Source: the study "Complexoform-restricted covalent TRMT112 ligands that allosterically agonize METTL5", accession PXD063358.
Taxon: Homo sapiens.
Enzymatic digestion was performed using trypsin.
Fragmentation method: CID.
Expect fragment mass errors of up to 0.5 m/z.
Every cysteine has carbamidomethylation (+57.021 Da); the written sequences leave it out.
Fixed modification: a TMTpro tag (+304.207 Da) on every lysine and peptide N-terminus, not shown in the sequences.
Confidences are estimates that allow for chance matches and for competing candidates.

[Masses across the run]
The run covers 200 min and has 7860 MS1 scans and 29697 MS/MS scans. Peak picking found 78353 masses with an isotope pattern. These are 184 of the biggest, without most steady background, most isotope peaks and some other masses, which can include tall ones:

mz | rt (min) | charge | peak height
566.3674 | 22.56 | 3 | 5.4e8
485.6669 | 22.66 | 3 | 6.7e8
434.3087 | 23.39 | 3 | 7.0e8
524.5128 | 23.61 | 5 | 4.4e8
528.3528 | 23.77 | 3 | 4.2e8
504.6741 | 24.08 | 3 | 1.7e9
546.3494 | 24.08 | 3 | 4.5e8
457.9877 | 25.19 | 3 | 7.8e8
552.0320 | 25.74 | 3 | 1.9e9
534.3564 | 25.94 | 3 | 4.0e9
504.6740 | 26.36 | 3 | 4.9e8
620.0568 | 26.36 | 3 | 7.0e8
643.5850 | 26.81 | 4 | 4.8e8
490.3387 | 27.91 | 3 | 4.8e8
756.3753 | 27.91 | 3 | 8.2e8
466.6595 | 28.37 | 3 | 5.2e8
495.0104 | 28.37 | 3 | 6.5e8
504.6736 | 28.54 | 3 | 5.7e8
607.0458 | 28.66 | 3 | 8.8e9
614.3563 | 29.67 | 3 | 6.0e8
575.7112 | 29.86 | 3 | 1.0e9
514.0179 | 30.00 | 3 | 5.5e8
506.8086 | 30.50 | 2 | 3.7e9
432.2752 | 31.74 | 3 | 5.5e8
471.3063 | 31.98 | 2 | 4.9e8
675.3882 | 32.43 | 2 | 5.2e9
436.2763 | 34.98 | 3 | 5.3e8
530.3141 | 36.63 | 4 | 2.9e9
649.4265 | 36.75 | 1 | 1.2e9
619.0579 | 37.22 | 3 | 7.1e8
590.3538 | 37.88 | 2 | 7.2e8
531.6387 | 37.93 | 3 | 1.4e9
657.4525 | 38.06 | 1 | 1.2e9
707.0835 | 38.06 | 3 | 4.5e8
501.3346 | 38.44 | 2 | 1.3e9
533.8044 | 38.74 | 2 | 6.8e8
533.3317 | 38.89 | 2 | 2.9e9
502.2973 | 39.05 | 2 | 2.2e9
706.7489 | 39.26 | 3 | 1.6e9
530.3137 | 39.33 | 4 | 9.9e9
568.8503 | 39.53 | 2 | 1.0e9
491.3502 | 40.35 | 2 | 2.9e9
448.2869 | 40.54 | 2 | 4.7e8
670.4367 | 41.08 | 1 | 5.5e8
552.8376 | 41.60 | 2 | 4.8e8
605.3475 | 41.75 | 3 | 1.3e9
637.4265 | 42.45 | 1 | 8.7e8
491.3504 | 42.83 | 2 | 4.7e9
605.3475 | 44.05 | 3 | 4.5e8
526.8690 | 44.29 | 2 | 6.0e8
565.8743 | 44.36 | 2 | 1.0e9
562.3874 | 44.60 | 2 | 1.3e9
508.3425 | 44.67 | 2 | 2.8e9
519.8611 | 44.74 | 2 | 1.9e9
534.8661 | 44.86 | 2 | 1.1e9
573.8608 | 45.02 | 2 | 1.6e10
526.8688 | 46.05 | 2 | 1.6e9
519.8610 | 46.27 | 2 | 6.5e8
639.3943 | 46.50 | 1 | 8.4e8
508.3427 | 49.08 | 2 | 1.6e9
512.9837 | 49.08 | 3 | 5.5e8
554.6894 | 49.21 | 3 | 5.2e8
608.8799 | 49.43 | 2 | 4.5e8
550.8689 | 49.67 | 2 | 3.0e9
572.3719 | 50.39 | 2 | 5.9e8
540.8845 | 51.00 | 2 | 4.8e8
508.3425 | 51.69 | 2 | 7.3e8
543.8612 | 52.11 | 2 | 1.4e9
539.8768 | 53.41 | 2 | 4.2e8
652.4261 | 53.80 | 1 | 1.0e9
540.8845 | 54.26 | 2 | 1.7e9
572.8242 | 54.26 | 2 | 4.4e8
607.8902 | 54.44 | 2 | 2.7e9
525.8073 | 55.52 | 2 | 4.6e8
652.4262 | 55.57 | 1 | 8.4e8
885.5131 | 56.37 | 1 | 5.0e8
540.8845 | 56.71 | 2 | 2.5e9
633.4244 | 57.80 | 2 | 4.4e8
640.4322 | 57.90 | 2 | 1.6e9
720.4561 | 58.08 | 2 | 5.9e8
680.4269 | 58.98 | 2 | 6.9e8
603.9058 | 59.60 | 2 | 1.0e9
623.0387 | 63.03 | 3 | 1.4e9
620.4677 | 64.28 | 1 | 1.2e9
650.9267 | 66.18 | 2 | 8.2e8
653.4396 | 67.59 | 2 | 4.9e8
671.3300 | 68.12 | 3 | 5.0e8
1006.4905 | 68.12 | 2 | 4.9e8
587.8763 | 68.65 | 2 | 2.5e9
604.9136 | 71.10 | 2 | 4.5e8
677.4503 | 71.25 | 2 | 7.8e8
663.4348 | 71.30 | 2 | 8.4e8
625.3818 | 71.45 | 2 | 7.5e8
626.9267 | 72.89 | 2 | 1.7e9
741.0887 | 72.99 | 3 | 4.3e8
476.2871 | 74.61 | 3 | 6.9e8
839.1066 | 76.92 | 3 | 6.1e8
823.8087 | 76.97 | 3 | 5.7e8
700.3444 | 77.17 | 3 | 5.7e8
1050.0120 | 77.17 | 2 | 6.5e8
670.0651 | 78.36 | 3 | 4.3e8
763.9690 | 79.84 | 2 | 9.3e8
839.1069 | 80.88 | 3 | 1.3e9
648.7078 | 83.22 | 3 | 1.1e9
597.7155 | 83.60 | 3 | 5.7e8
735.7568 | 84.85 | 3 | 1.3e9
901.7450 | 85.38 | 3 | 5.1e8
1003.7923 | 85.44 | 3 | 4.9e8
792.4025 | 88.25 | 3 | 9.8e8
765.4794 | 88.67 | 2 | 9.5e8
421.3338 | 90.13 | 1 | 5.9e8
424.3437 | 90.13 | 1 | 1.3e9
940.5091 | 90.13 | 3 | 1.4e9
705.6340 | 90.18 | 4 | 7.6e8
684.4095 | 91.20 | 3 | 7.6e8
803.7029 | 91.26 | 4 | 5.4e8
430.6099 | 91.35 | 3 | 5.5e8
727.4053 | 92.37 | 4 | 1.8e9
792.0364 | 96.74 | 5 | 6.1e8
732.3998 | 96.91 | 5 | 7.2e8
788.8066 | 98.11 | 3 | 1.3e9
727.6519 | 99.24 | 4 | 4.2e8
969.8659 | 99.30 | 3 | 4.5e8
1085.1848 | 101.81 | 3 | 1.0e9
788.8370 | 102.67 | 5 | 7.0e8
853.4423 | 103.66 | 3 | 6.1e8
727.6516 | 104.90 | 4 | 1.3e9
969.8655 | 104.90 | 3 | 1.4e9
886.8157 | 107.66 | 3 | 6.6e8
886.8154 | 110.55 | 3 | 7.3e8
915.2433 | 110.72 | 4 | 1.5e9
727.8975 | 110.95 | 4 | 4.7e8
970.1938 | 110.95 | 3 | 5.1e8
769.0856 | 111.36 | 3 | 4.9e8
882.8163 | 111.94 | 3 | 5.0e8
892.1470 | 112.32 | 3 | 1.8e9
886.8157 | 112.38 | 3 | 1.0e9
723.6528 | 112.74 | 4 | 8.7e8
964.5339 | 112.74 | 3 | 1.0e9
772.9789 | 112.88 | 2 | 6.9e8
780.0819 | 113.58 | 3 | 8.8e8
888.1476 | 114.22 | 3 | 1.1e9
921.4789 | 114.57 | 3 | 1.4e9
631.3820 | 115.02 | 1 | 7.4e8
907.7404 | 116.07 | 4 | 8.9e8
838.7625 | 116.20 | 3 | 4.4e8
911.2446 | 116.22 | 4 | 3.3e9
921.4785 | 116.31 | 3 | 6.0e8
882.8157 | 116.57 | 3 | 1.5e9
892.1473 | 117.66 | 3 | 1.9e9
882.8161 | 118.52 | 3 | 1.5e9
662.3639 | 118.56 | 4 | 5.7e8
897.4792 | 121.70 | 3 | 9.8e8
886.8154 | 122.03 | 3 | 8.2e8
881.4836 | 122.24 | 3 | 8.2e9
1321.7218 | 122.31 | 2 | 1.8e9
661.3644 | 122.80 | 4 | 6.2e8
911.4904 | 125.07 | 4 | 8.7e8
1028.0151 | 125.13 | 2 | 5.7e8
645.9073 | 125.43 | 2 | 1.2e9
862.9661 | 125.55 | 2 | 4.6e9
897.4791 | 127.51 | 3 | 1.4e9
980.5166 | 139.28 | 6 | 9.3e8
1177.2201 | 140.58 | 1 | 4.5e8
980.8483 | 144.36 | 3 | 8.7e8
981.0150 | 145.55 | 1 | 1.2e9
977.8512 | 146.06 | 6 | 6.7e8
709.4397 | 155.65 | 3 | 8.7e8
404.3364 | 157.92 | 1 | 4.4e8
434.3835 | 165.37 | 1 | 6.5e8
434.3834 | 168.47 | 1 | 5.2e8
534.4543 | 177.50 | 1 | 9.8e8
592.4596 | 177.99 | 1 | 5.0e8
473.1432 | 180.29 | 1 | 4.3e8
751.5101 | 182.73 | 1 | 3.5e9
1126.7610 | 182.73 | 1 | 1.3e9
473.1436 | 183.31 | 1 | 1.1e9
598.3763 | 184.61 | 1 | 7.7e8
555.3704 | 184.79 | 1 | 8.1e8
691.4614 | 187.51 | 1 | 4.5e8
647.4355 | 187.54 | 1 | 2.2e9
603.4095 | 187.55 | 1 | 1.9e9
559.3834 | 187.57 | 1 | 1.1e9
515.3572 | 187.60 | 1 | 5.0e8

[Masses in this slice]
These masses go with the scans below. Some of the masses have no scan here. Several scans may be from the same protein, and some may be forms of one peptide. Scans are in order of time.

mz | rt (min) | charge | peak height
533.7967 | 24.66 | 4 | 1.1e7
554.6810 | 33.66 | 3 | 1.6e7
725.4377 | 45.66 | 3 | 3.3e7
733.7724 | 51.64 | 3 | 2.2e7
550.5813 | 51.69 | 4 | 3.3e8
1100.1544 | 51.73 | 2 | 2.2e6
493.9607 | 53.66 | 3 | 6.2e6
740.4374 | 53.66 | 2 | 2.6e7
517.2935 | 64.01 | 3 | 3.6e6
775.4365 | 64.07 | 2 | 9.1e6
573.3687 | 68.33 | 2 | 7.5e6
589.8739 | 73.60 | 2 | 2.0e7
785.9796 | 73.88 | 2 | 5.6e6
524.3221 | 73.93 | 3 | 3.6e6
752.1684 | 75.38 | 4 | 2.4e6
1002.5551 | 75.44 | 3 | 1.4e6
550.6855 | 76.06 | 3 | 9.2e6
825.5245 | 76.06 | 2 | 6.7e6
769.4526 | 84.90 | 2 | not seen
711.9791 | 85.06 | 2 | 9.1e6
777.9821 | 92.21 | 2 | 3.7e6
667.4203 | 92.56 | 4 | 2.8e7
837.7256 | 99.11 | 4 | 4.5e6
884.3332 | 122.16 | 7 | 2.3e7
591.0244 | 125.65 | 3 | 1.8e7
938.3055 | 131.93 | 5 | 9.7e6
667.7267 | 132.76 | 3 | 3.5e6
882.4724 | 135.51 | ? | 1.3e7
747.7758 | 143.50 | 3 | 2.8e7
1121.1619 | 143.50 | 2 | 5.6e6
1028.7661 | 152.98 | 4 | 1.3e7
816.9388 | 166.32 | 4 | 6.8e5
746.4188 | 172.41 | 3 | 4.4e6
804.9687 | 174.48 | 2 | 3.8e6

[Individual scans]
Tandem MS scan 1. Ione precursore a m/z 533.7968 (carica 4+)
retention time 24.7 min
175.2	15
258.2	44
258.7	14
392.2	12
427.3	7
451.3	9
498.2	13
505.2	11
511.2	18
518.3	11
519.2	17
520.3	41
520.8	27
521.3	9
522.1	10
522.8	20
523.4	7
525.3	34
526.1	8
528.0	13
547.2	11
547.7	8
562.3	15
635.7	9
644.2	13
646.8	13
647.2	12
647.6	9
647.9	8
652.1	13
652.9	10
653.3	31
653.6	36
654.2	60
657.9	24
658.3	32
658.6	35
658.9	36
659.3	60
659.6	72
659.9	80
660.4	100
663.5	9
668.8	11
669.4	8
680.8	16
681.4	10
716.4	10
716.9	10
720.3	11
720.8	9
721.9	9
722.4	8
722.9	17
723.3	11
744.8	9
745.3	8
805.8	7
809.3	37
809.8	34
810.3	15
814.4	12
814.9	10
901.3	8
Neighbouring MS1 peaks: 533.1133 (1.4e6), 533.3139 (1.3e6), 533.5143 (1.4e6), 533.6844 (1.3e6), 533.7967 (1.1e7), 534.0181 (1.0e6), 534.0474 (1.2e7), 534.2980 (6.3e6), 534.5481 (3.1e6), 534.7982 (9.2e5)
Fragment matches:
| m/z | ion |
|---|---|
| 175.2 | y1 +R |
| 258.2 | y4^2+ +ALR |
| 644.2 | y5 +E |
| 520.3 | y10^2+ |
| 814.4 | y15^2+ |
| 392.2 | b1 +S |
| 505.2 | b2 +I |
| 562.3 | b3 +G |
| 663.5 | b4 +T |
| 680.8 | b10^2+ |
| 716.9 | b11^2+ +A |
| 744.8 | b12^2+ +G |
| 809.3 | b13^2+ +E |
| 901.3 | b15^2+ +AL |
| 653.6 | b16^3+ +R |
| 427.3 | y3-NH3 |
Top hit: SIGTCNRPLGAGEALRR, near certain
From: Spermatid perinuclear RNA-binding protein (STRBP, Q96SI9)

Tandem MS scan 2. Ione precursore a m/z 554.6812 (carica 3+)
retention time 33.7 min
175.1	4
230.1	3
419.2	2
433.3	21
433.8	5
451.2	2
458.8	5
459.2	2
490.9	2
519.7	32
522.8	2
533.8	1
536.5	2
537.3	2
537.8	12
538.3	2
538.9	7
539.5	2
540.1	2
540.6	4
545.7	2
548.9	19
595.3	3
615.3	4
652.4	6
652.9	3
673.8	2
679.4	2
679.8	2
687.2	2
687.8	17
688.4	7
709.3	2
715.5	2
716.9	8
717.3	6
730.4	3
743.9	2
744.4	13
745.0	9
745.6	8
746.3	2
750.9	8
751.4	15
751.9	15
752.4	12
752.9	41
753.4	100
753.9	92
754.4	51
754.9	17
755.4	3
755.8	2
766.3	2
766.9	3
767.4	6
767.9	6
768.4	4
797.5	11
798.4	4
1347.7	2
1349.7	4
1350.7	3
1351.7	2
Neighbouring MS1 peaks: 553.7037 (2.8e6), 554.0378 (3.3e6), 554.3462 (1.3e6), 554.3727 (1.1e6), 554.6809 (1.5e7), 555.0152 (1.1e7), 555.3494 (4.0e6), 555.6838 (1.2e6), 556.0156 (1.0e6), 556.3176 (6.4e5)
Fragment matches:
| m/z | ion |
|---|---|
| 175.1 | y1 +R |
| 797.5 | y7 |
| 615.3 | y8^2+ +K |
| 433.3 | b1 +Q |
| 595.3 | b5^2+ |
| 652.4 | b6^2+ +N |
| 687.8 | b7^2+ +A |
| 744.4 | b8^2+ +I |
| 548.9 | p-H2O^3+ |
| 798.4 | y7 M+1 |
Top hit: QKPNLNAIR, very likely
From: Histone deacetylase 7 (HDAC7, Q8WUI4)

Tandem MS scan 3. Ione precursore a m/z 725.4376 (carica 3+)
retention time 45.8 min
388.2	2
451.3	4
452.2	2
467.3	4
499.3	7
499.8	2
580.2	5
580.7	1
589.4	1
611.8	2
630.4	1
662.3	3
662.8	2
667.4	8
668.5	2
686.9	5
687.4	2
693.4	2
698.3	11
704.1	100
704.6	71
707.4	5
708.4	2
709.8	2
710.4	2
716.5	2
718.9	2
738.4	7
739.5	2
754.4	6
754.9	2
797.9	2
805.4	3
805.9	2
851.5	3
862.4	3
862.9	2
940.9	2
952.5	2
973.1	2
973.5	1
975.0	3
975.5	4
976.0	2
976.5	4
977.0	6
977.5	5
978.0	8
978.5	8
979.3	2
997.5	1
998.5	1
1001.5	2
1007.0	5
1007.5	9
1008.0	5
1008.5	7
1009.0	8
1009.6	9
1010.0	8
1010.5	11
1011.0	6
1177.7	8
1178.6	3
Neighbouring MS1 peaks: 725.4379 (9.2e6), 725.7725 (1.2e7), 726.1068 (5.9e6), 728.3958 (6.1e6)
Fragment matches:
| m/z | ion |
|---|---|
| 451.3 | y1 +K |
| 667.4 | y3 +SE |
| 738.4 | y4 +A |
| 851.5 | y5 +L |
| 952.5 | y6 +T |
| 1177.7 | y8 +PQ |
| 805.4 | y9^2+ +K |
| 499.3 | b3^2+ +M(+15.99)IK |
| 611.8 | b5^2+ +PQ |
| 662.3 | b6^2+ +T |
| 718.9 | b7^2+ +L |
| 754.4 | b8^2+ +A |
| 668.5 | y3 M+1 |
| 739.5 | y4 M+1 |
| 1178.6 | y8 M+1 |
Top hit: M(+15.99)IKPQTLASEK, very likely
From: Peroxiredoxin-like 2A (PRXL2A, Q9BRX8)

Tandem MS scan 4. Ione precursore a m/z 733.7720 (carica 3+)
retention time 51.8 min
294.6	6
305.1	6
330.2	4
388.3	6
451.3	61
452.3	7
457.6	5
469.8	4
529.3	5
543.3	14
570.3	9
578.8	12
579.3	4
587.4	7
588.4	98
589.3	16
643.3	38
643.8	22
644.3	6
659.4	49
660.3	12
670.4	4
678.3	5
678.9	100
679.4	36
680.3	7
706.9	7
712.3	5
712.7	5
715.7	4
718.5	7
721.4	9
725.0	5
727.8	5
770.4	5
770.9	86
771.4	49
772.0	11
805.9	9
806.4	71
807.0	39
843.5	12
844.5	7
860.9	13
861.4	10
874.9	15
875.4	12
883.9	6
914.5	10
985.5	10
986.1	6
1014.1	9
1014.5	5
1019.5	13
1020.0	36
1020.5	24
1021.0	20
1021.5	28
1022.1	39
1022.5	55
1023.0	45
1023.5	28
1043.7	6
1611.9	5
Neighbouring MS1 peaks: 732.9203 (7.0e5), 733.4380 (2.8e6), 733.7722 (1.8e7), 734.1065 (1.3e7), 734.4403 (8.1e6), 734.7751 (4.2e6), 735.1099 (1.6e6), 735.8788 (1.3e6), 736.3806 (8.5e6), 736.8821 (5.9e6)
Fragment matches:
| m/z | ion |
|---|---|
| 451.3 | y1 +K |
| 588.4 | y2 +H |
| 294.6 | y2^2+ |
| 659.4 | y3 +A |
| 330.2 | y3^2+ |
| 843.5 | y5 +LA |
| 914.5 | y6 +A |
| 457.6 | y6^2+ |
| 1043.7 | y7 +E |
| 469.8 | b3^2+ +KSN |
| 543.3 | b4^2+ +F |
| 578.8 | b5^2+ +A |
| 643.3 | b6^2+ +E |
| 678.9 | b7^2+ +A |
| 770.9 | b9^2+ +LA |
| 1611.9 | b10 +A |
| 806.4 | b10^2+ |
| 874.9 | b11^2+ +H |
| 570.3 | y2-H2O |
| 727.8 | p-H2O^3+ |
| 452.3 | y1 M+1 |
| 589.3 | y2 M+1 |
| 660.3 | y3 M+1 |
| 844.5 | y5 M+1 |
Top hit: KSNFAEALAAHK, near certain
From: Protein disulfide-isomerase (P4HB, P07237)

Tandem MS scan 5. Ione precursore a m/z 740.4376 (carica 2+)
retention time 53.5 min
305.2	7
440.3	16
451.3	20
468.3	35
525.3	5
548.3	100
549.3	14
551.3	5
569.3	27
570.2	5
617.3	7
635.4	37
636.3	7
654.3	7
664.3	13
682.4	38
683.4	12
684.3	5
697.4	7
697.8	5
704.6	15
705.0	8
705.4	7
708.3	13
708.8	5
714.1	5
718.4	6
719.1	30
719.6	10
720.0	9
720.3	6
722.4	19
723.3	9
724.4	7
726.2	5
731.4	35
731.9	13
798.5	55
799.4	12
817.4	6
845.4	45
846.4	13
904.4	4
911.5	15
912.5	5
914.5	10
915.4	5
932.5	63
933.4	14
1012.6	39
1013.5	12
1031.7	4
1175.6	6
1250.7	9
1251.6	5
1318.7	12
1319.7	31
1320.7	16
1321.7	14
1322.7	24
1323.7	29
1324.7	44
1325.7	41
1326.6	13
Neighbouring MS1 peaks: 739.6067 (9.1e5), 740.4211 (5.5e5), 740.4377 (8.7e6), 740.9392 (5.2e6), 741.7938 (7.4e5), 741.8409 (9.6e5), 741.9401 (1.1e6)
Fragment matches:
| m/z | ion |
|---|---|
| 451.3 | y1 +K |
| 548.3 | y2 +P |
| 635.4 | y3 +S |
| 798.5 | y4 +Y |
| 911.5 | y5 +I |
| 1012.6 | y6 +T |
| 468.3 | b1 +Y |
| 569.3 | b2 +T |
| 682.4 | b3 +I |
| 845.4 | b4 +Y |
| 932.5 | b5 +S |
| 617.3 | y3-H2O |
| 551.3 | b2-H2O |
| 664.3 | b3-H2O |
| 914.5 | b5-H2O |
| 440.3 | a1 |
| 654.3 | a3 |
| 817.4 | a4 |
| 904.4 | a5 |
| 731.4 | p-H2O^2+ |
| 549.3 | y2 M+1 |
| 570.2 | b2 M+1 |
| 636.3 | y3 M+1 |
| 683.4 | b3 M+1 |
| 799.4 | y4 M+1 |
| 846.4 | b4 M+1 |
| 912.5 | y5 M+1 |
| 915.4 | b5-H2O M+1 |
| 933.4 | b5 M+1 |
| 1013.5 | y6 M+1 |
Top hit: YTIYSPK, near certain
From: Leucine--tRNA ligase, cytoplasmic (LARS1, Q9P2J5)

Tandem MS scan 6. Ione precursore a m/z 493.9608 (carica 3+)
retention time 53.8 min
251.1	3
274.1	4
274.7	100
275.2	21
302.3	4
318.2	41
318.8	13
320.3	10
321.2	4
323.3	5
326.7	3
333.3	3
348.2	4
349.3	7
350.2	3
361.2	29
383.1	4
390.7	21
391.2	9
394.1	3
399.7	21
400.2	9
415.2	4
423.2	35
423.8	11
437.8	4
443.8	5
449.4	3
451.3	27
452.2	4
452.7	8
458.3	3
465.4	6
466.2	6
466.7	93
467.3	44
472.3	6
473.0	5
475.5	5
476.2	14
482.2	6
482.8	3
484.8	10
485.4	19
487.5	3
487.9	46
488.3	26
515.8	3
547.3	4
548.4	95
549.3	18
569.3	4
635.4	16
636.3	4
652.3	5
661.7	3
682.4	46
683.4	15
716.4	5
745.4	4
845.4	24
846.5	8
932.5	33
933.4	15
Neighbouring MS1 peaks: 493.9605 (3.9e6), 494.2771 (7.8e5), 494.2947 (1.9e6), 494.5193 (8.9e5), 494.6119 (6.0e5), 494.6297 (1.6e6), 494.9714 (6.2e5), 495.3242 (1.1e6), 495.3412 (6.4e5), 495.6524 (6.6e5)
The same neutral mass as scan 5, at another charge and at about the same time. Recurring here: scan 5's b2, b3, b4, b5, y1, y2 and y3.
Fragment matches:
| m/z | ion |
|---|---|
| 451.3 | y1 +K |
| 548.4 | y2 +P |
| 274.7 | y2^2+ |
| 635.4 | y3 +S |
| 318.2 | y3^2+ |
| 399.7 | y4^2+ +Y |
| 569.3 | b2 +YT |
| 682.4 | b3 +I |
| 845.4 | b4 +Y |
| 423.2 | b4^2+ |
| 932.5 | b5 +S |
| 466.7 | b5^2+ |
| 390.7 | y4-H2O^2+ |
| 487.9 | p-H2O^3+ |
| 452.2 | y1 M+1 |
| 549.3 | y2 M+1 |
| 636.3 | y3 M+1 |
| 683.4 | b3 M+1 |
| 846.5 | b4 M+1 |
| 933.4 | b5 M+1 |
Top hit: YTIYSPK, near certain
From: Leucine--tRNA ligase, cytoplasmic (LARS1, Q9P2J5)

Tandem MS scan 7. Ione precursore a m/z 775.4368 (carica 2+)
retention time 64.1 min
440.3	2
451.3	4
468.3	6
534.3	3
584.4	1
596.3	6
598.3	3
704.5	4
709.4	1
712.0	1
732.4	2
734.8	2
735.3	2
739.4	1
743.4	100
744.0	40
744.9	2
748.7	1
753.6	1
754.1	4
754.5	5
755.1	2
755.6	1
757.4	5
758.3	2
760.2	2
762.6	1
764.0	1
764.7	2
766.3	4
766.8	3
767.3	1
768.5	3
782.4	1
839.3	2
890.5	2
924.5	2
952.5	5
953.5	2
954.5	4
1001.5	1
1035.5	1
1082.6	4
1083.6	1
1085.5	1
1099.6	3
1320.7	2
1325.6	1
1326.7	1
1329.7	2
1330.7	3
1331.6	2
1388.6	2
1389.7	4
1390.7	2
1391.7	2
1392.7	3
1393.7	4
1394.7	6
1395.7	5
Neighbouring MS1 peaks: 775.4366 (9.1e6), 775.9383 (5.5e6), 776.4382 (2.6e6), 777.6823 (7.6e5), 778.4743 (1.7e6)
Fragment matches:
| m/z | ion |
|---|---|
| 451.3 | y1 +K |
| 598.3 | y2 +M(+15.99) |
| 768.5 | y4 +GI |
| 954.5 | y5 +W |
| 468.3 | b1 +Y |
| 596.3 | b2 +Q |
| 952.5 | b5 +WGI |
| 1099.6 | b6 +M(+15.99) |
| 754.5 | a3 |
| 953.5 | b5 M+1 |
Top hit: YQWGIM(+15.99)K, very likely
From: Leucine--tRNA ligase, cytoplasmic (LARS1, Q9P2J5)

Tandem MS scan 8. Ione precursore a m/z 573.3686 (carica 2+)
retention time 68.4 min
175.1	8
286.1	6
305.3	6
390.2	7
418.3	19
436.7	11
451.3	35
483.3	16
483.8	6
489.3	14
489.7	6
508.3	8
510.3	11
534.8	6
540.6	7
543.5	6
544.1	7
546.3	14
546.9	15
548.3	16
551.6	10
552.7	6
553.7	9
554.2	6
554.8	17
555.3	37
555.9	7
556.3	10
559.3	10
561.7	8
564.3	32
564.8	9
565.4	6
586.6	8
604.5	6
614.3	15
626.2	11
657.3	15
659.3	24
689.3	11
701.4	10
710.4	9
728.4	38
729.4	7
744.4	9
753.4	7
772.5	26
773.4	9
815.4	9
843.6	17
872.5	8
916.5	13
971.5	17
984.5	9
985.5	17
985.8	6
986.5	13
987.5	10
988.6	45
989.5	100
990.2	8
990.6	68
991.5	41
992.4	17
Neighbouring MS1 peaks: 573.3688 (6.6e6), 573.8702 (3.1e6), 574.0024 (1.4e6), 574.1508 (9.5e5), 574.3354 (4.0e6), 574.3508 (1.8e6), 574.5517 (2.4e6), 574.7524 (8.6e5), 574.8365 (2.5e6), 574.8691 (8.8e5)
Fragment matches:
| m/z | ion |
|---|---|
| 175.1 | y1 +R |
| 657.3 | y6 |
| 728.4 | y7 +A |
| 418.3 | b1 +L |
| 489.3 | b2 +A |
| 546.3 | b3 +G |
| 659.3 | b4 +L |
| 772.5 | b5 +L |
| 843.6 | b6 +A |
| 971.5 | b7 +Q |
| 286.1 | y2-NH3 |
| 390.2 | a1 |
| 564.3 | p-H2O^2+ |
| 729.4 | y7 M+1 |
| 773.4 | b5 M+1 |
Top hit: LAGLLAQR, near certain
From: Histone deacetylase 7 (HDAC7, Q8WUI4)

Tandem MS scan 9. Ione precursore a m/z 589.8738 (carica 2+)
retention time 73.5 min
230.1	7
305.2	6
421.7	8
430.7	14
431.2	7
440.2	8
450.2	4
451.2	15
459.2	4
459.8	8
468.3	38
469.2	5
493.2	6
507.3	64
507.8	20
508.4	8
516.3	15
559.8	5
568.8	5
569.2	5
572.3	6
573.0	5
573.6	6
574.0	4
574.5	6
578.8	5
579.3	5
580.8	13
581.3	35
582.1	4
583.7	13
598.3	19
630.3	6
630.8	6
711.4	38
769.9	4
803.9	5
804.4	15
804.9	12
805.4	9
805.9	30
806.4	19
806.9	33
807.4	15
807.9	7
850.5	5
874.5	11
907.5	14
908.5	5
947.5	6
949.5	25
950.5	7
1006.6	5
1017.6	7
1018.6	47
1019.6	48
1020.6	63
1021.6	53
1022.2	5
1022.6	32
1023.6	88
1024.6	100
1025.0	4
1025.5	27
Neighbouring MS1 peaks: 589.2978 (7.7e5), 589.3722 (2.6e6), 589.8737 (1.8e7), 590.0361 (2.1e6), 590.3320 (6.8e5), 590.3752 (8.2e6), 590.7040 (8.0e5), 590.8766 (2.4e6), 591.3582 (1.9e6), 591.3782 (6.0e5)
Fragment matches: nothing assigned
Top hit: unknown

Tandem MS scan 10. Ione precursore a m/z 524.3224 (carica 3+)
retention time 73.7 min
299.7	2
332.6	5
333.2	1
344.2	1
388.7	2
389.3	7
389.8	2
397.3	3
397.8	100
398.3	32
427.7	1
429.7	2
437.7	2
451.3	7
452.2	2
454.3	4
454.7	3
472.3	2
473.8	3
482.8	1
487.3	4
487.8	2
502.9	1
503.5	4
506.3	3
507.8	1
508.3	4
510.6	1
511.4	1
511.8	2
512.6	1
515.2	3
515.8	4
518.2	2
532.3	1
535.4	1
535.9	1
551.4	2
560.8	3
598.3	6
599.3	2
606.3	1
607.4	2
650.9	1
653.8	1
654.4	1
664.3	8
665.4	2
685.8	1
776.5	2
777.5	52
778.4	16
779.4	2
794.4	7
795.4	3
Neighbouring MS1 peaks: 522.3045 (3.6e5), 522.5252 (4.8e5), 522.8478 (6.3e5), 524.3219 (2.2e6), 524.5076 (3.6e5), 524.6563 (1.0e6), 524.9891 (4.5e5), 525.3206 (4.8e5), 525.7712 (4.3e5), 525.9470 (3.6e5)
Fragment matches:
| m/z | ion |
|---|---|
| 451.3 | y1 +K |
| 598.3 | y2 +M(+15.99) |
| 299.7 | y2^2+ |
| 794.4 | y4 +PV |
| 397.8 | y4^2+ |
| 454.3 | y5^2+ +L |
| 551.4 | b2 +M(+15.99)V |
| 664.3 | b3 +L |
| 777.5 | b4 +L |
| 437.7 | b5^2+ +P |
| 487.3 | b6^2+ +V |
| 599.3 | y2 M+1 |
| 665.4 | b3 M+1 |
| 778.4 | b4 M+1 |
| 795.4 | y4 M+1 |
Top hit: M(+15.99)VLLPVM(+15.99)K, near certain
From: Spermatid perinuclear RNA-binding protein (STRBP, Q96SI9)

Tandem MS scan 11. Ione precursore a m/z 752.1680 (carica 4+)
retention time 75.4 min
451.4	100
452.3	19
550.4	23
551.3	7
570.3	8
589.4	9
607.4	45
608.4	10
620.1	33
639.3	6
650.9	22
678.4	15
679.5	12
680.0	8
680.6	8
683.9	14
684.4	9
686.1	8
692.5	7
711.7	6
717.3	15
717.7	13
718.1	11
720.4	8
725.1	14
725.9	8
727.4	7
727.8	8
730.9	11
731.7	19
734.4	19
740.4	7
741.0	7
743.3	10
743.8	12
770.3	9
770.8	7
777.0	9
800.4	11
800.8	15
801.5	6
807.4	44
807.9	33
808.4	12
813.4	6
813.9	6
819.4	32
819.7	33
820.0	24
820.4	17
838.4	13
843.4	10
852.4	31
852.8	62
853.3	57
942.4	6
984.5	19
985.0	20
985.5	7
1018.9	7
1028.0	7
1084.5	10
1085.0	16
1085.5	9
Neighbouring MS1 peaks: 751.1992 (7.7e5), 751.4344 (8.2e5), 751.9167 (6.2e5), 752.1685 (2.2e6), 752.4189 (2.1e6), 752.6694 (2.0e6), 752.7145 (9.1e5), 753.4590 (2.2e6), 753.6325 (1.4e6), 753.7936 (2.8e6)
Fragment matches:
| m/z | ion |
|---|---|
| 451.4 | y1 +K |
| 550.4 | y2 +V |
| 607.4 | y3 +G |
| 678.4 | y4 +A |
| 838.4 | y5 +C |
| 777.0 | y12^2+ |
| 570.3 | b5^2+ |
| 683.9 | b7^2+ +VQ |
| 807.4 | b9^2+ +SC |
| 985.0 | b13^2+ |
| 1028.0 | b14^2+ +S |
| 1085.0 | b15^2+ +L |
| 589.4 | y3-H2O |
| 620.1 | b6^2+ or y9^2+ |
| 452.3 | y1 M+1 |
| 551.3 | y2 M+1 |
| 608.4 | y3 M+1 |
Top hit: SKDSLVQSCPGSLSLCAGVK, near certain
From: Serine/arginine repetitive matrix protein 2 (SRRM2, Q9UQ35)

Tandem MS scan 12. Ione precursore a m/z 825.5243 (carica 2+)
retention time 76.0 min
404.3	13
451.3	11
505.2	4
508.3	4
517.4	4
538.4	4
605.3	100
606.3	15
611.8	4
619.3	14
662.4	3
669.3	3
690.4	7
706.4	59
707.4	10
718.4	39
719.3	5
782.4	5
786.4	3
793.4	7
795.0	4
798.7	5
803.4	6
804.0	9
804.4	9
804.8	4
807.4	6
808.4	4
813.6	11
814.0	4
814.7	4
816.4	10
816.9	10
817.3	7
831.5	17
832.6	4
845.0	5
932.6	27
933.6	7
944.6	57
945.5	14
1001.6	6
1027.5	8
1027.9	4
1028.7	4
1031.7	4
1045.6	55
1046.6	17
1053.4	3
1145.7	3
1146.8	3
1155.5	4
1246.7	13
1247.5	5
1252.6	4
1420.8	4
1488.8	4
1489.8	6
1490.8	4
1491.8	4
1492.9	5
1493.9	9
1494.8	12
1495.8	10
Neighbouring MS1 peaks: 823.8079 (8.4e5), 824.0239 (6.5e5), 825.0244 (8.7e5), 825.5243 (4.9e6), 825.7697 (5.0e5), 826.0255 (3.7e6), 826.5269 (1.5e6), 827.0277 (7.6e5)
Fragment matches:
| m/z | ion |
|---|---|
| 451.3 | y1 +K |
| 508.3 | y2 +G |
| 605.3 | y3 +P |
| 706.4 | y4 +T |
| 932.6 | y6 +LI |
| 1031.7 | y7 +V |
| 1145.7 | y8 +N |
| 1246.7 | y9 +T |
| 404.3 | b1 +V |
| 505.2 | b2 +T |
| 619.3 | b3 +N |
| 718.4 | b4 +V |
| 831.5 | b5 +L |
| 944.6 | b6 +I |
| 1045.6 | b7 +T |
| 813.6 | b5-H2O |
| 1027.5 | b7-H2O |
| 690.4 | a4 |
| 816.4 | p-H2O^2+ |
| 606.3 | y3 M+1 |
| 707.4 | y4 M+1 |
| 719.3 | b4 M+1 |
| 832.6 | b5 M+1 |
| 933.6 | y6 M+1 |
| 945.5 | b6 M+1 |
| 1046.6 | b7 M+1 |
Top hit: VTNVLITPGK, near certain
From: Proline-rich protein 11 (PRR11, Q96HE9)

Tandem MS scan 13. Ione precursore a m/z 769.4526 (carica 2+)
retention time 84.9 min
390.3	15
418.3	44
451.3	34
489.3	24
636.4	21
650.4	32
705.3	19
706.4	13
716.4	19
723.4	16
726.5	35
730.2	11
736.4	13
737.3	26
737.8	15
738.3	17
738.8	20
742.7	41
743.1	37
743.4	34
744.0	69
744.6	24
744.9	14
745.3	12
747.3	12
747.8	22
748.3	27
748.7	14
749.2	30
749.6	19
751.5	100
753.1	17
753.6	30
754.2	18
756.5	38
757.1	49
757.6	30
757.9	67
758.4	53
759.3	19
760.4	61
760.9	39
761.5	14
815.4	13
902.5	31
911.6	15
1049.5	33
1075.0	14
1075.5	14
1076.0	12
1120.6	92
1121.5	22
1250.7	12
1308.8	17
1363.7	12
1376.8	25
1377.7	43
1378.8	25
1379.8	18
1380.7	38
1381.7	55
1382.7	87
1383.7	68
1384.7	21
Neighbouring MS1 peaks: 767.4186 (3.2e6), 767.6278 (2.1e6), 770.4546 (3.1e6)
Fragment matches:
| m/z | ion |
|---|---|
| 716.4 | y6 |
| 815.4 | y7 +V |
| 902.5 | y8 +S |
| 1049.5 | y9 +F |
| 1120.6 | y10 +A |
| 418.3 | b1 +L |
| 489.3 | b2 +A |
| 636.4 | b3 +F |
| 723.4 | b4 +S |
| 1250.7 | b9 |
| 1363.7 | b10 +I |
| 705.3 | b4-H2O |
| 390.3 | a1 |
| 760.4 | p-H2O^2+ |
| 1121.5 | y10 M+1 |
Top hit: LAFSVTNNVIR, near certain
From: Nucleoporin NUP188 (NUP188, Q5SRE5)

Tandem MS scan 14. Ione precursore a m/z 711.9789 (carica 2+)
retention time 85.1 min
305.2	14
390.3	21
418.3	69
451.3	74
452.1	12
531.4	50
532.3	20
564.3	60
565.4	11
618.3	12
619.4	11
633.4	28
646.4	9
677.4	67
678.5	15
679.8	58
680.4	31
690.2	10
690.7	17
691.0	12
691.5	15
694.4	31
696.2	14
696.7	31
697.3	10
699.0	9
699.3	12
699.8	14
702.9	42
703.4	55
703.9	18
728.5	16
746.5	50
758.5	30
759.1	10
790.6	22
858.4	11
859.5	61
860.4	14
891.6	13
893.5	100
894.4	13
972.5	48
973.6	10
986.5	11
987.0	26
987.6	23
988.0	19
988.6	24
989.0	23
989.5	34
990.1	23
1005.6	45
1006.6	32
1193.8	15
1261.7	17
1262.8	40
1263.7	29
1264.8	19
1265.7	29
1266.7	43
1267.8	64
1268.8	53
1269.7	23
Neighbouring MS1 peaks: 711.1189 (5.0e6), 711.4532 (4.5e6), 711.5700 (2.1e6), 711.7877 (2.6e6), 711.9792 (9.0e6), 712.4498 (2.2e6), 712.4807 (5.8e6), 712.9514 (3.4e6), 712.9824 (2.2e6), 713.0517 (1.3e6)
Fragment matches:
| m/z | ion |
|---|---|
| 451.3 | y1 +K |
| 564.3 | y2 +I |
| 677.4 | y3 +I |
| 790.6 | y4 +I |
| 891.6 | y5 +T |
| 1005.6 | y6 +N |
| 418.3 | b1 +L |
| 532.3 | b2 +N |
| 633.4 | b3 +T |
| 746.5 | b4 +I |
| 859.5 | b5 +I |
| 972.5 | b6 +I |
| 987.6 | y6-H2O |
| 988.6 | y6-NH3 |
| 390.3 | a1 |
| 702.9 | p-H2O^2+ |
| 452.1 | y1 M+1 |
| 565.4 | y2 M+1 |
| 678.5 | y3 M+1 |
| 860.4 | b5 M+1 |
| 973.6 | b6 M+1 |
| 1006.6 | y6 M+1 |
Top hit: LNTIIIK, very likely / LNTLLIK, long shot
From: Protein TASOR (TASOR, Q9UK61) (or a close relative)

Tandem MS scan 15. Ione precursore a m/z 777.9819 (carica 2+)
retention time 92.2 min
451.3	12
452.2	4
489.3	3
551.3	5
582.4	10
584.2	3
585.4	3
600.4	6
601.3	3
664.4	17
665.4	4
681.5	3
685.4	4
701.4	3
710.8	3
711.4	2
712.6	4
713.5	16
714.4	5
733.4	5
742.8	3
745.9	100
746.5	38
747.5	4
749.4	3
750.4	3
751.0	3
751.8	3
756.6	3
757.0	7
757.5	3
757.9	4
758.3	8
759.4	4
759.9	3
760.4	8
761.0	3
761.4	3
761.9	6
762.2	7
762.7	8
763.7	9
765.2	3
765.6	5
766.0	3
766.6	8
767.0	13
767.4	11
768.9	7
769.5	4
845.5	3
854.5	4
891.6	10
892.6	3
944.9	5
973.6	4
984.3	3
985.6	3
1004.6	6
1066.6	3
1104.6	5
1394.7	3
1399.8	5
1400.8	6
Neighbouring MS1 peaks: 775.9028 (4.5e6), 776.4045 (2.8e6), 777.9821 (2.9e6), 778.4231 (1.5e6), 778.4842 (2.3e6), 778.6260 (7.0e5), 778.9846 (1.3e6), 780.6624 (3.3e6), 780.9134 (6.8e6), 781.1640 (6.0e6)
Relative to scan 10, the neutral mass is about 16.00 Da lighter. Recurring here: scan 10's b2, b3 and y1. Moved by the same mass: that scan's y2 to 582.4.
Fragment matches:
| m/z | ion |
|---|---|
| 451.3 | y1 +K |
| 582.4 | y2 +M |
| 681.5 | y3 +V |
| 891.6 | y5 +LP |
| 1004.6 | y6 +L |
| 551.3 | b2 +M(+15.99)V |
| 664.4 | b3 +L |
| 973.6 | b6 +LPV |
| 1104.6 | b7 +M |
| 665.4 | b3 M+1 |
| 892.6 | y5 M+1 |
Top hit: M(+15.99)VLLPVMK, near certain
From: Spermatid perinuclear RNA-binding protein (STRBP, Q96SI9)

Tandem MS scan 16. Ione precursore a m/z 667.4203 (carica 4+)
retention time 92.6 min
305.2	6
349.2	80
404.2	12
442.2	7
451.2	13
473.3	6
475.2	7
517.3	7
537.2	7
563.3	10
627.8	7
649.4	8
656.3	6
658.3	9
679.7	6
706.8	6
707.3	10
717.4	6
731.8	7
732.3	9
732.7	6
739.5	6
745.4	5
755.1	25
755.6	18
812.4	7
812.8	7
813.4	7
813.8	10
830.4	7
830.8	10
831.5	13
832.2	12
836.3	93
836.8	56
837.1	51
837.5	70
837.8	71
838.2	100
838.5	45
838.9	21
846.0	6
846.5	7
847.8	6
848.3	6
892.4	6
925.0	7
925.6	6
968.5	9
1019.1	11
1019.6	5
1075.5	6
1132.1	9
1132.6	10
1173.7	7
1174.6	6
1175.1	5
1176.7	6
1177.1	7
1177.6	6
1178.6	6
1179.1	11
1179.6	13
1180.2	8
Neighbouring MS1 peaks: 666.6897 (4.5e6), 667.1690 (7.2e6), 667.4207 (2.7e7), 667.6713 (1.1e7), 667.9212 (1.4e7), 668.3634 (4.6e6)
Fragment matches:
| m/z | ion |
|---|---|
| 451.2 | y1 +K |
| 968.5 | y11^2+ |
| 1019.1 | y12^2+ +T |
| 1132.6 | y14^2+ +IL |
| 404.2 | b1 +V |
| 517.3 | b2 +I |
| 649.4 | b9^2+ |
| 707.3 | b10^2+ +D |
| 892.4 | b13^2+ +ELE |
Top hit: VILTSPLIRDELEKK, very likely
From: Spermatid perinuclear RNA-binding protein (STRBP, Q96SI9)

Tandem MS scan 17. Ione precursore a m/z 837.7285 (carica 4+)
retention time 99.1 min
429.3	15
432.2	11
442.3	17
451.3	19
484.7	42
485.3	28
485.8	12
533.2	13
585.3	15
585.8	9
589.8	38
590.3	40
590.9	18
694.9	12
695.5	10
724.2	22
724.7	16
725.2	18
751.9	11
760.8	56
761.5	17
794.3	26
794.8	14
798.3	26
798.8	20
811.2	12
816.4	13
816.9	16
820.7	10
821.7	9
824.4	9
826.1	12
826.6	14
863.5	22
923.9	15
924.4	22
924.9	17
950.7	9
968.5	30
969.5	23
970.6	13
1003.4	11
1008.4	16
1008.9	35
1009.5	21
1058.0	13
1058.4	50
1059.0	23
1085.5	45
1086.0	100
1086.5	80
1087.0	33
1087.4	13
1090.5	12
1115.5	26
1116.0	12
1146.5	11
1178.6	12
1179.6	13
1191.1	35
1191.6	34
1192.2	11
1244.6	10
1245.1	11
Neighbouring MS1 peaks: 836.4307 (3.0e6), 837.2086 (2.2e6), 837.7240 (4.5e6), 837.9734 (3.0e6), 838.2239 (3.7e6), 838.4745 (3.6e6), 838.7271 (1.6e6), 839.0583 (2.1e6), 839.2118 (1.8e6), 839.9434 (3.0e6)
Fragment matches:
| m/z | ion |
|---|---|
| 451.3 | y1 +K |
| 923.9 | y15^2+ |
| 1086.0 | y18^2+ +PLI |
| 1191.1 | y20^2+ +PL |
| 794.3 | y20^3+ |
| 442.3 | b1 +H |
| 968.5 | b6 |
| 484.7 | b6^2+ |
| 1178.6 | b8 +PL |
| 590.3 | b8^2+ |
| 969.5 | b6 M+1 |
Top hit: HPLMGQPLPLITDYAVQPHVGTGAVK, toss-up
From: Valine--tRNA ligase, mitochondrial (VARS2, Q5ST30), if the peptide is right

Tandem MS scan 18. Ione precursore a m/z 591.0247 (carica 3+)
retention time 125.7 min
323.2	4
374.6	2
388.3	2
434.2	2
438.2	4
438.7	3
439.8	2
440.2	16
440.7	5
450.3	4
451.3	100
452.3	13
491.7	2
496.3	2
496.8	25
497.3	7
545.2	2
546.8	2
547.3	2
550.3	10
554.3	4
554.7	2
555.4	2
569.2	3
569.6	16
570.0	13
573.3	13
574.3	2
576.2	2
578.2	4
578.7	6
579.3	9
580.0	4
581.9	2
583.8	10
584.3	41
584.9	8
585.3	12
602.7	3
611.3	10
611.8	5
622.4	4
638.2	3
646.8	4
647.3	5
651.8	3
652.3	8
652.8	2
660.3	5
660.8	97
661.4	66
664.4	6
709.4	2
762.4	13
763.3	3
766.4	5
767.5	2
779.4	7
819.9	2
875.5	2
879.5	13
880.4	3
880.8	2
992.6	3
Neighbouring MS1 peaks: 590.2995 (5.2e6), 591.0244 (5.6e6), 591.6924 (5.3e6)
Fragment matches:
| m/z | ion |
|---|---|
| 451.3 | y1 +K |
| 550.3 | y2 +V |
| 664.4 | y3 +N |
| 779.4 | y4 +D |
| 622.4 | b3 +GFL |
| 709.4 | b4 +S |
| 766.4 | b5 +G |
| 879.5 | b6 +L |
| 440.2 | b6^2+ |
| 992.6 | b7 +L |
| 496.8 | b7^2+ |
| 554.3 | b8^2+ +D |
| 611.3 | b9^2+ +N |
| 660.8 | b10^2+ +V |
| 647.3 | y3-NH3 |
| 762.4 | y4-NH3 |
| 651.8 | b10-H2O^2+ |
| 452.3 | y1 M+1 |
| 763.3 | y4-NH3 M+1 |
| 767.5 | b5 M+1 |
| 880.4 | b6 M+1 |
Top hit: GFLSGLLDNVK, near certain
From: Mitochondrial import inner membrane translocase subunit TIM44 (TIMM44, O43615)

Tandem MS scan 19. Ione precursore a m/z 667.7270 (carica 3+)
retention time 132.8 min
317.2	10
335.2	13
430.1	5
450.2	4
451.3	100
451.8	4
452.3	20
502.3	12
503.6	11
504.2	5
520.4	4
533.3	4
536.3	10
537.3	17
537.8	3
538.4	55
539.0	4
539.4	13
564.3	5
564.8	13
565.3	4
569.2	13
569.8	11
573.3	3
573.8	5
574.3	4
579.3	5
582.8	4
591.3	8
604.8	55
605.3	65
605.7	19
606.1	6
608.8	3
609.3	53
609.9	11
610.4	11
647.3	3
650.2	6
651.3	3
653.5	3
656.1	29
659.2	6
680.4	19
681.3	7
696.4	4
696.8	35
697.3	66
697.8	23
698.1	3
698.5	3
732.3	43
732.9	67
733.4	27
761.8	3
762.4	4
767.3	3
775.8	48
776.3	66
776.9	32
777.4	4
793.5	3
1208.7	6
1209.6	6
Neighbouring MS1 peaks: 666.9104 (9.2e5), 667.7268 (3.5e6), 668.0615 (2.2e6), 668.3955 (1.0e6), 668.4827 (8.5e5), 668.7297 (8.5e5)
Fragment matches:
| m/z | ion |
|---|---|
| 451.3 | y1 +K |
| 538.4 | y2 +S |
| 609.3 | y3 +A |
| 680.4 | y4 +A |
| 793.5 | y5 +I |
| 503.6 | b7^2+ |
| 569.2 | b8^2+ +M |
| 1208.7 | b9 +A |
| 605.3 | b9^2+ |
| 697.3 | b11^2+ +IA |
| 732.9 | b12^2+ +A |
| 776.3 | b13^2+ +S |
| 520.4 | y2-H2O |
| 681.3 | y4 M+1 |
| 1209.6 | b9 M+1 |
Top hit: VLEVGFGMAIAASK, very likely
From: Guanidinoacetate N-methyltransferase (GAMT, Q14353)

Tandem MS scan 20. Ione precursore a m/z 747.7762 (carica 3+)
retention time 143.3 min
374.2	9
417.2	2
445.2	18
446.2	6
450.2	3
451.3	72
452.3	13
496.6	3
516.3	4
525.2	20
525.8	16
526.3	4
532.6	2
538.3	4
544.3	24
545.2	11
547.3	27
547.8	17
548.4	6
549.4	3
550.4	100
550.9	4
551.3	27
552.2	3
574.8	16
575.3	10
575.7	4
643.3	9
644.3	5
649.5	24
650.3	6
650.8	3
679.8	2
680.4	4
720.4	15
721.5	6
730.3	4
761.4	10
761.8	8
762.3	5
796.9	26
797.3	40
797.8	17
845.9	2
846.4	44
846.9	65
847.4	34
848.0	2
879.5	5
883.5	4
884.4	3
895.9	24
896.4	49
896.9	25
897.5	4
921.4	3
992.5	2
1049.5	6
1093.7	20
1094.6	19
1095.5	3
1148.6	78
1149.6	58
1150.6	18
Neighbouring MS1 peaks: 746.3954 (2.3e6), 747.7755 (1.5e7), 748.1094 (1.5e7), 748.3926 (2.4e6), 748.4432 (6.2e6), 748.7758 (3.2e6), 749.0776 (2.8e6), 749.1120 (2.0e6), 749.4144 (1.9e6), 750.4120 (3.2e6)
Fragment matches:
| m/z | ion |
|---|---|
| 451.3 | y1 +K |
| 550.4 | y2 +V |
| 649.5 | y3 +V |
| 720.4 | y4 +A |
| 883.5 | y5 +Y |
| 1093.7 | y7 +PL |
| 547.3 | y7^2+ |
| 879.5 | b5 |
| 992.5 | b6 +L |
| 1049.5 | b7 +G |
| 525.2 | b7^2+ |
| 1148.6 | b8 +V |
| 574.8 | b8^2+ |
| 679.8 | b10^2+ +PL |
| 761.4 | b11^2+ +Y |
| 797.3 | b12^2+ +A |
| 846.9 | b13^2+ +V |
| 896.4 | b14^2+ +V |
| 516.3 | b7-H2O^2+ |
| 452.3 | y1 M+1 |
| 650.3 | y3 M+1 |
| 721.5 | y4 M+1 |
| 1149.6 | b8 M+1 |
Top hit: SMLDQLGVPLYAVVK, near certain
From: Peroxiredoxin-like 2A (PRXL2A, Q9BRX8)

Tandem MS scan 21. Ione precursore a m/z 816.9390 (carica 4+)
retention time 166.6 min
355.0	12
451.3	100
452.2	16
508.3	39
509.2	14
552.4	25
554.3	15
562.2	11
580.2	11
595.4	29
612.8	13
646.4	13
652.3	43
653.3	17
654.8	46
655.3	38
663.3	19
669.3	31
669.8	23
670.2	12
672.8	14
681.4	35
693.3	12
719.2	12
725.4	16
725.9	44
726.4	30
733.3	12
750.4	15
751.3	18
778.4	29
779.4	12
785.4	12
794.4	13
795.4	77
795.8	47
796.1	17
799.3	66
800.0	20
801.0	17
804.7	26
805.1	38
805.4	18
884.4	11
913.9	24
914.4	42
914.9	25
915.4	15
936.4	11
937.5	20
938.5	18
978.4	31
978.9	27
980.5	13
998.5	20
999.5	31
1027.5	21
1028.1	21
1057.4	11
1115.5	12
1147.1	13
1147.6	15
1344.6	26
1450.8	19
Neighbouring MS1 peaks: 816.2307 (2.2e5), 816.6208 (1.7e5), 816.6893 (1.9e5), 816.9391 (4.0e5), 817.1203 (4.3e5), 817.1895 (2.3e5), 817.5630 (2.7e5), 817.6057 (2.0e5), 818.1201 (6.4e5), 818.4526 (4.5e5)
Fragment matches:
| m/z | ion |
|---|---|
| 451.3 | y1 +K |
| 508.3 | y2 +G |
| 595.4 | y3 +S |
| 652.3 | y4 +G |
| 751.3 | y5 +V |
| 978.4 | y17^2+ |
| 562.2 | b2 +AW |
| 733.3 | b4 +NG |
| 937.5 | b6 +GF |
| 654.8 | b10^2+ |
| 914.9 | b15^2+ |
| 1027.5 | b17^2+ +IL |
| 980.5 | y7-NH3 |
| 452.2 | y1 M+1 |
| 509.2 | y2 M+1 |
| 653.3 | y4 M+1 |
Top hit: AWNGGFSGNLEGEGFILGGVFVVGSGK at M+1, very likely
From: Peroxiredoxin-like 2A (PRXL2A, Q9BRX8)

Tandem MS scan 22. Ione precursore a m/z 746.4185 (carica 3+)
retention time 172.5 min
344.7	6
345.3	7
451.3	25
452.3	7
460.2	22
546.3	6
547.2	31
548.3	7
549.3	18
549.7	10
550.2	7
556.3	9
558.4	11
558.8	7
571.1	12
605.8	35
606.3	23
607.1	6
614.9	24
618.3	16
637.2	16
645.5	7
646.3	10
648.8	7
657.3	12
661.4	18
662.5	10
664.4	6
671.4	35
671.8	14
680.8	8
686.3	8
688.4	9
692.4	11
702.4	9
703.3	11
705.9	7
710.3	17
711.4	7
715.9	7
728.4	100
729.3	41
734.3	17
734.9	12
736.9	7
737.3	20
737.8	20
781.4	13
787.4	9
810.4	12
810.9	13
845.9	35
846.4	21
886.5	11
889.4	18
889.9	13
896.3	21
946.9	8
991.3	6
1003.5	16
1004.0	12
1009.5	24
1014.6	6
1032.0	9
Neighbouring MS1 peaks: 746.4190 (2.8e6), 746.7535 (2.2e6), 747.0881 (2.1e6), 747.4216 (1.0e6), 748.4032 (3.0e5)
Fragment matches:
| m/z | ion |
|---|---|
| 345.3 | y3 +IGR |
| 460.2 | y4 +D |
| 547.2 | y5 +S |
| 618.3 | y6 +A |
| 781.4 | y7 +Y |
| 896.3 | y8 +D |
| 1009.5 | y9 +I |
| 546.3 | b2 +LQ |
| 688.4 | b4 +AA |
| 787.4 | b5 +V |
| 886.5 | b6 +V |
| 1014.6 | b7 +Q |
| 614.9 | b9^2+ +TL |
| 671.4 | b10^2+ +I |
| 810.4 | b12^2+ +DY |
| 845.9 | b13^2+ +A |
| 889.4 | b14^2+ +S |
| 946.9 | b15^2+ +D |
| 1003.5 | b16^2+ +I |
| 1032.0 | b17^2+ +G |
| 605.8 | b9-H2O^2+ |
| 548.3 | y5 M+1 |
Top hit: LQAAVVQTLIDYASDIGR, near certain
From: Rho GTPase-activating protein 11A (ARHGAP11A, Q6P4F7)

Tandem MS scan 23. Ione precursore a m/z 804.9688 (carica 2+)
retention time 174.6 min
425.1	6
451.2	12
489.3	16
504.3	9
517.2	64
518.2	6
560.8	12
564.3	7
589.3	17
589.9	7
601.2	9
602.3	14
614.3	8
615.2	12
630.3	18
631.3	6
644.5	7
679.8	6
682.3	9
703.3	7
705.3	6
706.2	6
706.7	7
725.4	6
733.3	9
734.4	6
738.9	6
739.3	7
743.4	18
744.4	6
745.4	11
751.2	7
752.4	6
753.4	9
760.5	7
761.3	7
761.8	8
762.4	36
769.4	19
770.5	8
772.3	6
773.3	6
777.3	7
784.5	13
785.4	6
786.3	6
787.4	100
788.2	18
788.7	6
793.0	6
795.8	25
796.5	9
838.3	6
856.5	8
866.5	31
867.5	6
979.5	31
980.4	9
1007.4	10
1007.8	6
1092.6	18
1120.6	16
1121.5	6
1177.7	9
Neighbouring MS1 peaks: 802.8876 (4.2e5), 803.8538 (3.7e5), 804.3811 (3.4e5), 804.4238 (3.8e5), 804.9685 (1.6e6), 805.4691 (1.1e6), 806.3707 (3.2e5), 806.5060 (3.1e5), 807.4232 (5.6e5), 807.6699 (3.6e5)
Fragment matches:
| m/z | ion |
|---|---|
| 1177.7 | b8 |
| 1092.6 | a7 |
| 489.3 | b2 or y4 |
| 602.3 | b3 or y5 |
| 1007.4 | y8 or b6 |
| 1120.6 | y9 or b7 |
| 795.8 | p-H2O^2+ |
Top hit: ALIYEIIGWNI, likely
From: Intraflagellar transport protein 70B (IFT70B, Q8N4P2), if the peptide is right

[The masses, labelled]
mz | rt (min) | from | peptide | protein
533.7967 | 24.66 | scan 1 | SIGTCNRPLGAGEALRR | STRBP
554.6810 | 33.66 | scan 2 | QKPNLNAIR | HDAC7
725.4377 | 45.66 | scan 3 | M(+15.99)IKPQTLASEK | PRXL2A
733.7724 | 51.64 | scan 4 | KSNFAEALAAHK | P4HB
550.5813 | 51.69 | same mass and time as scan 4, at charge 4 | KSNFAEALAAHK | P4HB
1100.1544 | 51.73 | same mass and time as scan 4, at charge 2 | KSNFAEALAAHK | P4HB
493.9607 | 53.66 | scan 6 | YTIYSPK | LARS1
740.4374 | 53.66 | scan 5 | YTIYSPK | LARS1
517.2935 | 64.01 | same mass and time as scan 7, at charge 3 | YQWGIM(+15.99)K | LARS1
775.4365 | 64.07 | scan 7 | YQWGIM(+15.99)K | LARS1
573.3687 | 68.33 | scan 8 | LAGLLAQR | HDAC7
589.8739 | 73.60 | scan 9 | no label | -
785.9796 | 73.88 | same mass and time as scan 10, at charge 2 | M(+15.99)VLLPVM(+15.99)K | STRBP
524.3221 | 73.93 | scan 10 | M(+15.99)VLLPVM(+15.99)K | STRBP
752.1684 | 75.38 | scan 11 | SKDSLVQSCPGSLSLCAGVK | SRRM2
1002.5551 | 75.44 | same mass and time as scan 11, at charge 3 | SKDSLVQSCPGSLSLCAGVK | SRRM2
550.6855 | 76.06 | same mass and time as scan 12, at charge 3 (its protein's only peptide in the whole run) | VTNVLITPGK | PRR11 (rests on one peptide)
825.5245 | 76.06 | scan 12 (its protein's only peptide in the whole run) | VTNVLITPGK | PRR11 (rests on one peptide)
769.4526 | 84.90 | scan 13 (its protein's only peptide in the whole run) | LAFSVTNNVIR | NUP188 (rests on one peptide)
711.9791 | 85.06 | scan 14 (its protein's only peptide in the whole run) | LNTIIIK | TASOR (or a close relative) (rests on one peptide)
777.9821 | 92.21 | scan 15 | M(+15.99)VLLPVMK | STRBP
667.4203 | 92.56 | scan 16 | VILTSPLIRDELEKK | STRBP
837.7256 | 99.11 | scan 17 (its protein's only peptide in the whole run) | HPLMGQPLPLITDYAVQPHVGTGAVK (only a guess) | VARS2, if the peptide is right (rests on one peptide)
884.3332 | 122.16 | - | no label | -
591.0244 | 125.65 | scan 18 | GFLSGLLDNVK | TIMM44
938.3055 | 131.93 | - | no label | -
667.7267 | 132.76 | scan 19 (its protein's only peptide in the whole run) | VLEVGFGMAIAASK | GAMT (rests on one peptide)
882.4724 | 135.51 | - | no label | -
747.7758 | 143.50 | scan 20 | SMLDQLGVPLYAVVK | PRXL2A
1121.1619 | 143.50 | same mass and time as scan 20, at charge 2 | SMLDQLGVPLYAVVK | PRXL2A
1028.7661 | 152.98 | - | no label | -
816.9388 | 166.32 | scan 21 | AWNGGFSGNLEGEGFILGGVFVVGSGK at M+1 | PRXL2A
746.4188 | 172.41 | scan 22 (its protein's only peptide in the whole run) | LQAAVVQTLIDYASDIGR | ARHGAP11A (rests on one peptide)
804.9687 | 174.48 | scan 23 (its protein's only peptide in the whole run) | ALIYEIIGWNI (uncertain) | IFT70B, if the peptide is right (rests on one peptide)

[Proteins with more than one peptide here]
- Scans 1, 10, 15 and 16: 3 peptides of Spermatid perinuclear RNA-binding protein (STRBP, Q96SI9). These scans cover residues 162-176, 250-266 and 653-660 of its 672 residues.
- Scans 2 and 8: 2 peptides of Histone deacetylase 7 (HDAC7, Q8WUI4). These scans cover residues 604-611 and 874-882 of its 952 residues.
- Scans 3, 20 and 21: 3 peptides of Peroxiredoxin-like 2A (PRXL2A, Q9BRX8). These scans cover residues 100-114, 165-191 and 218-228 of its 229 residues.
- Scans 5, 6 and 7: 2 peptides of Leucine--tRNA ligase, cytoplasmic (LARS1, Q9P2J5). These scans cover residues 156-162 and 237-243 of its 1176 residues.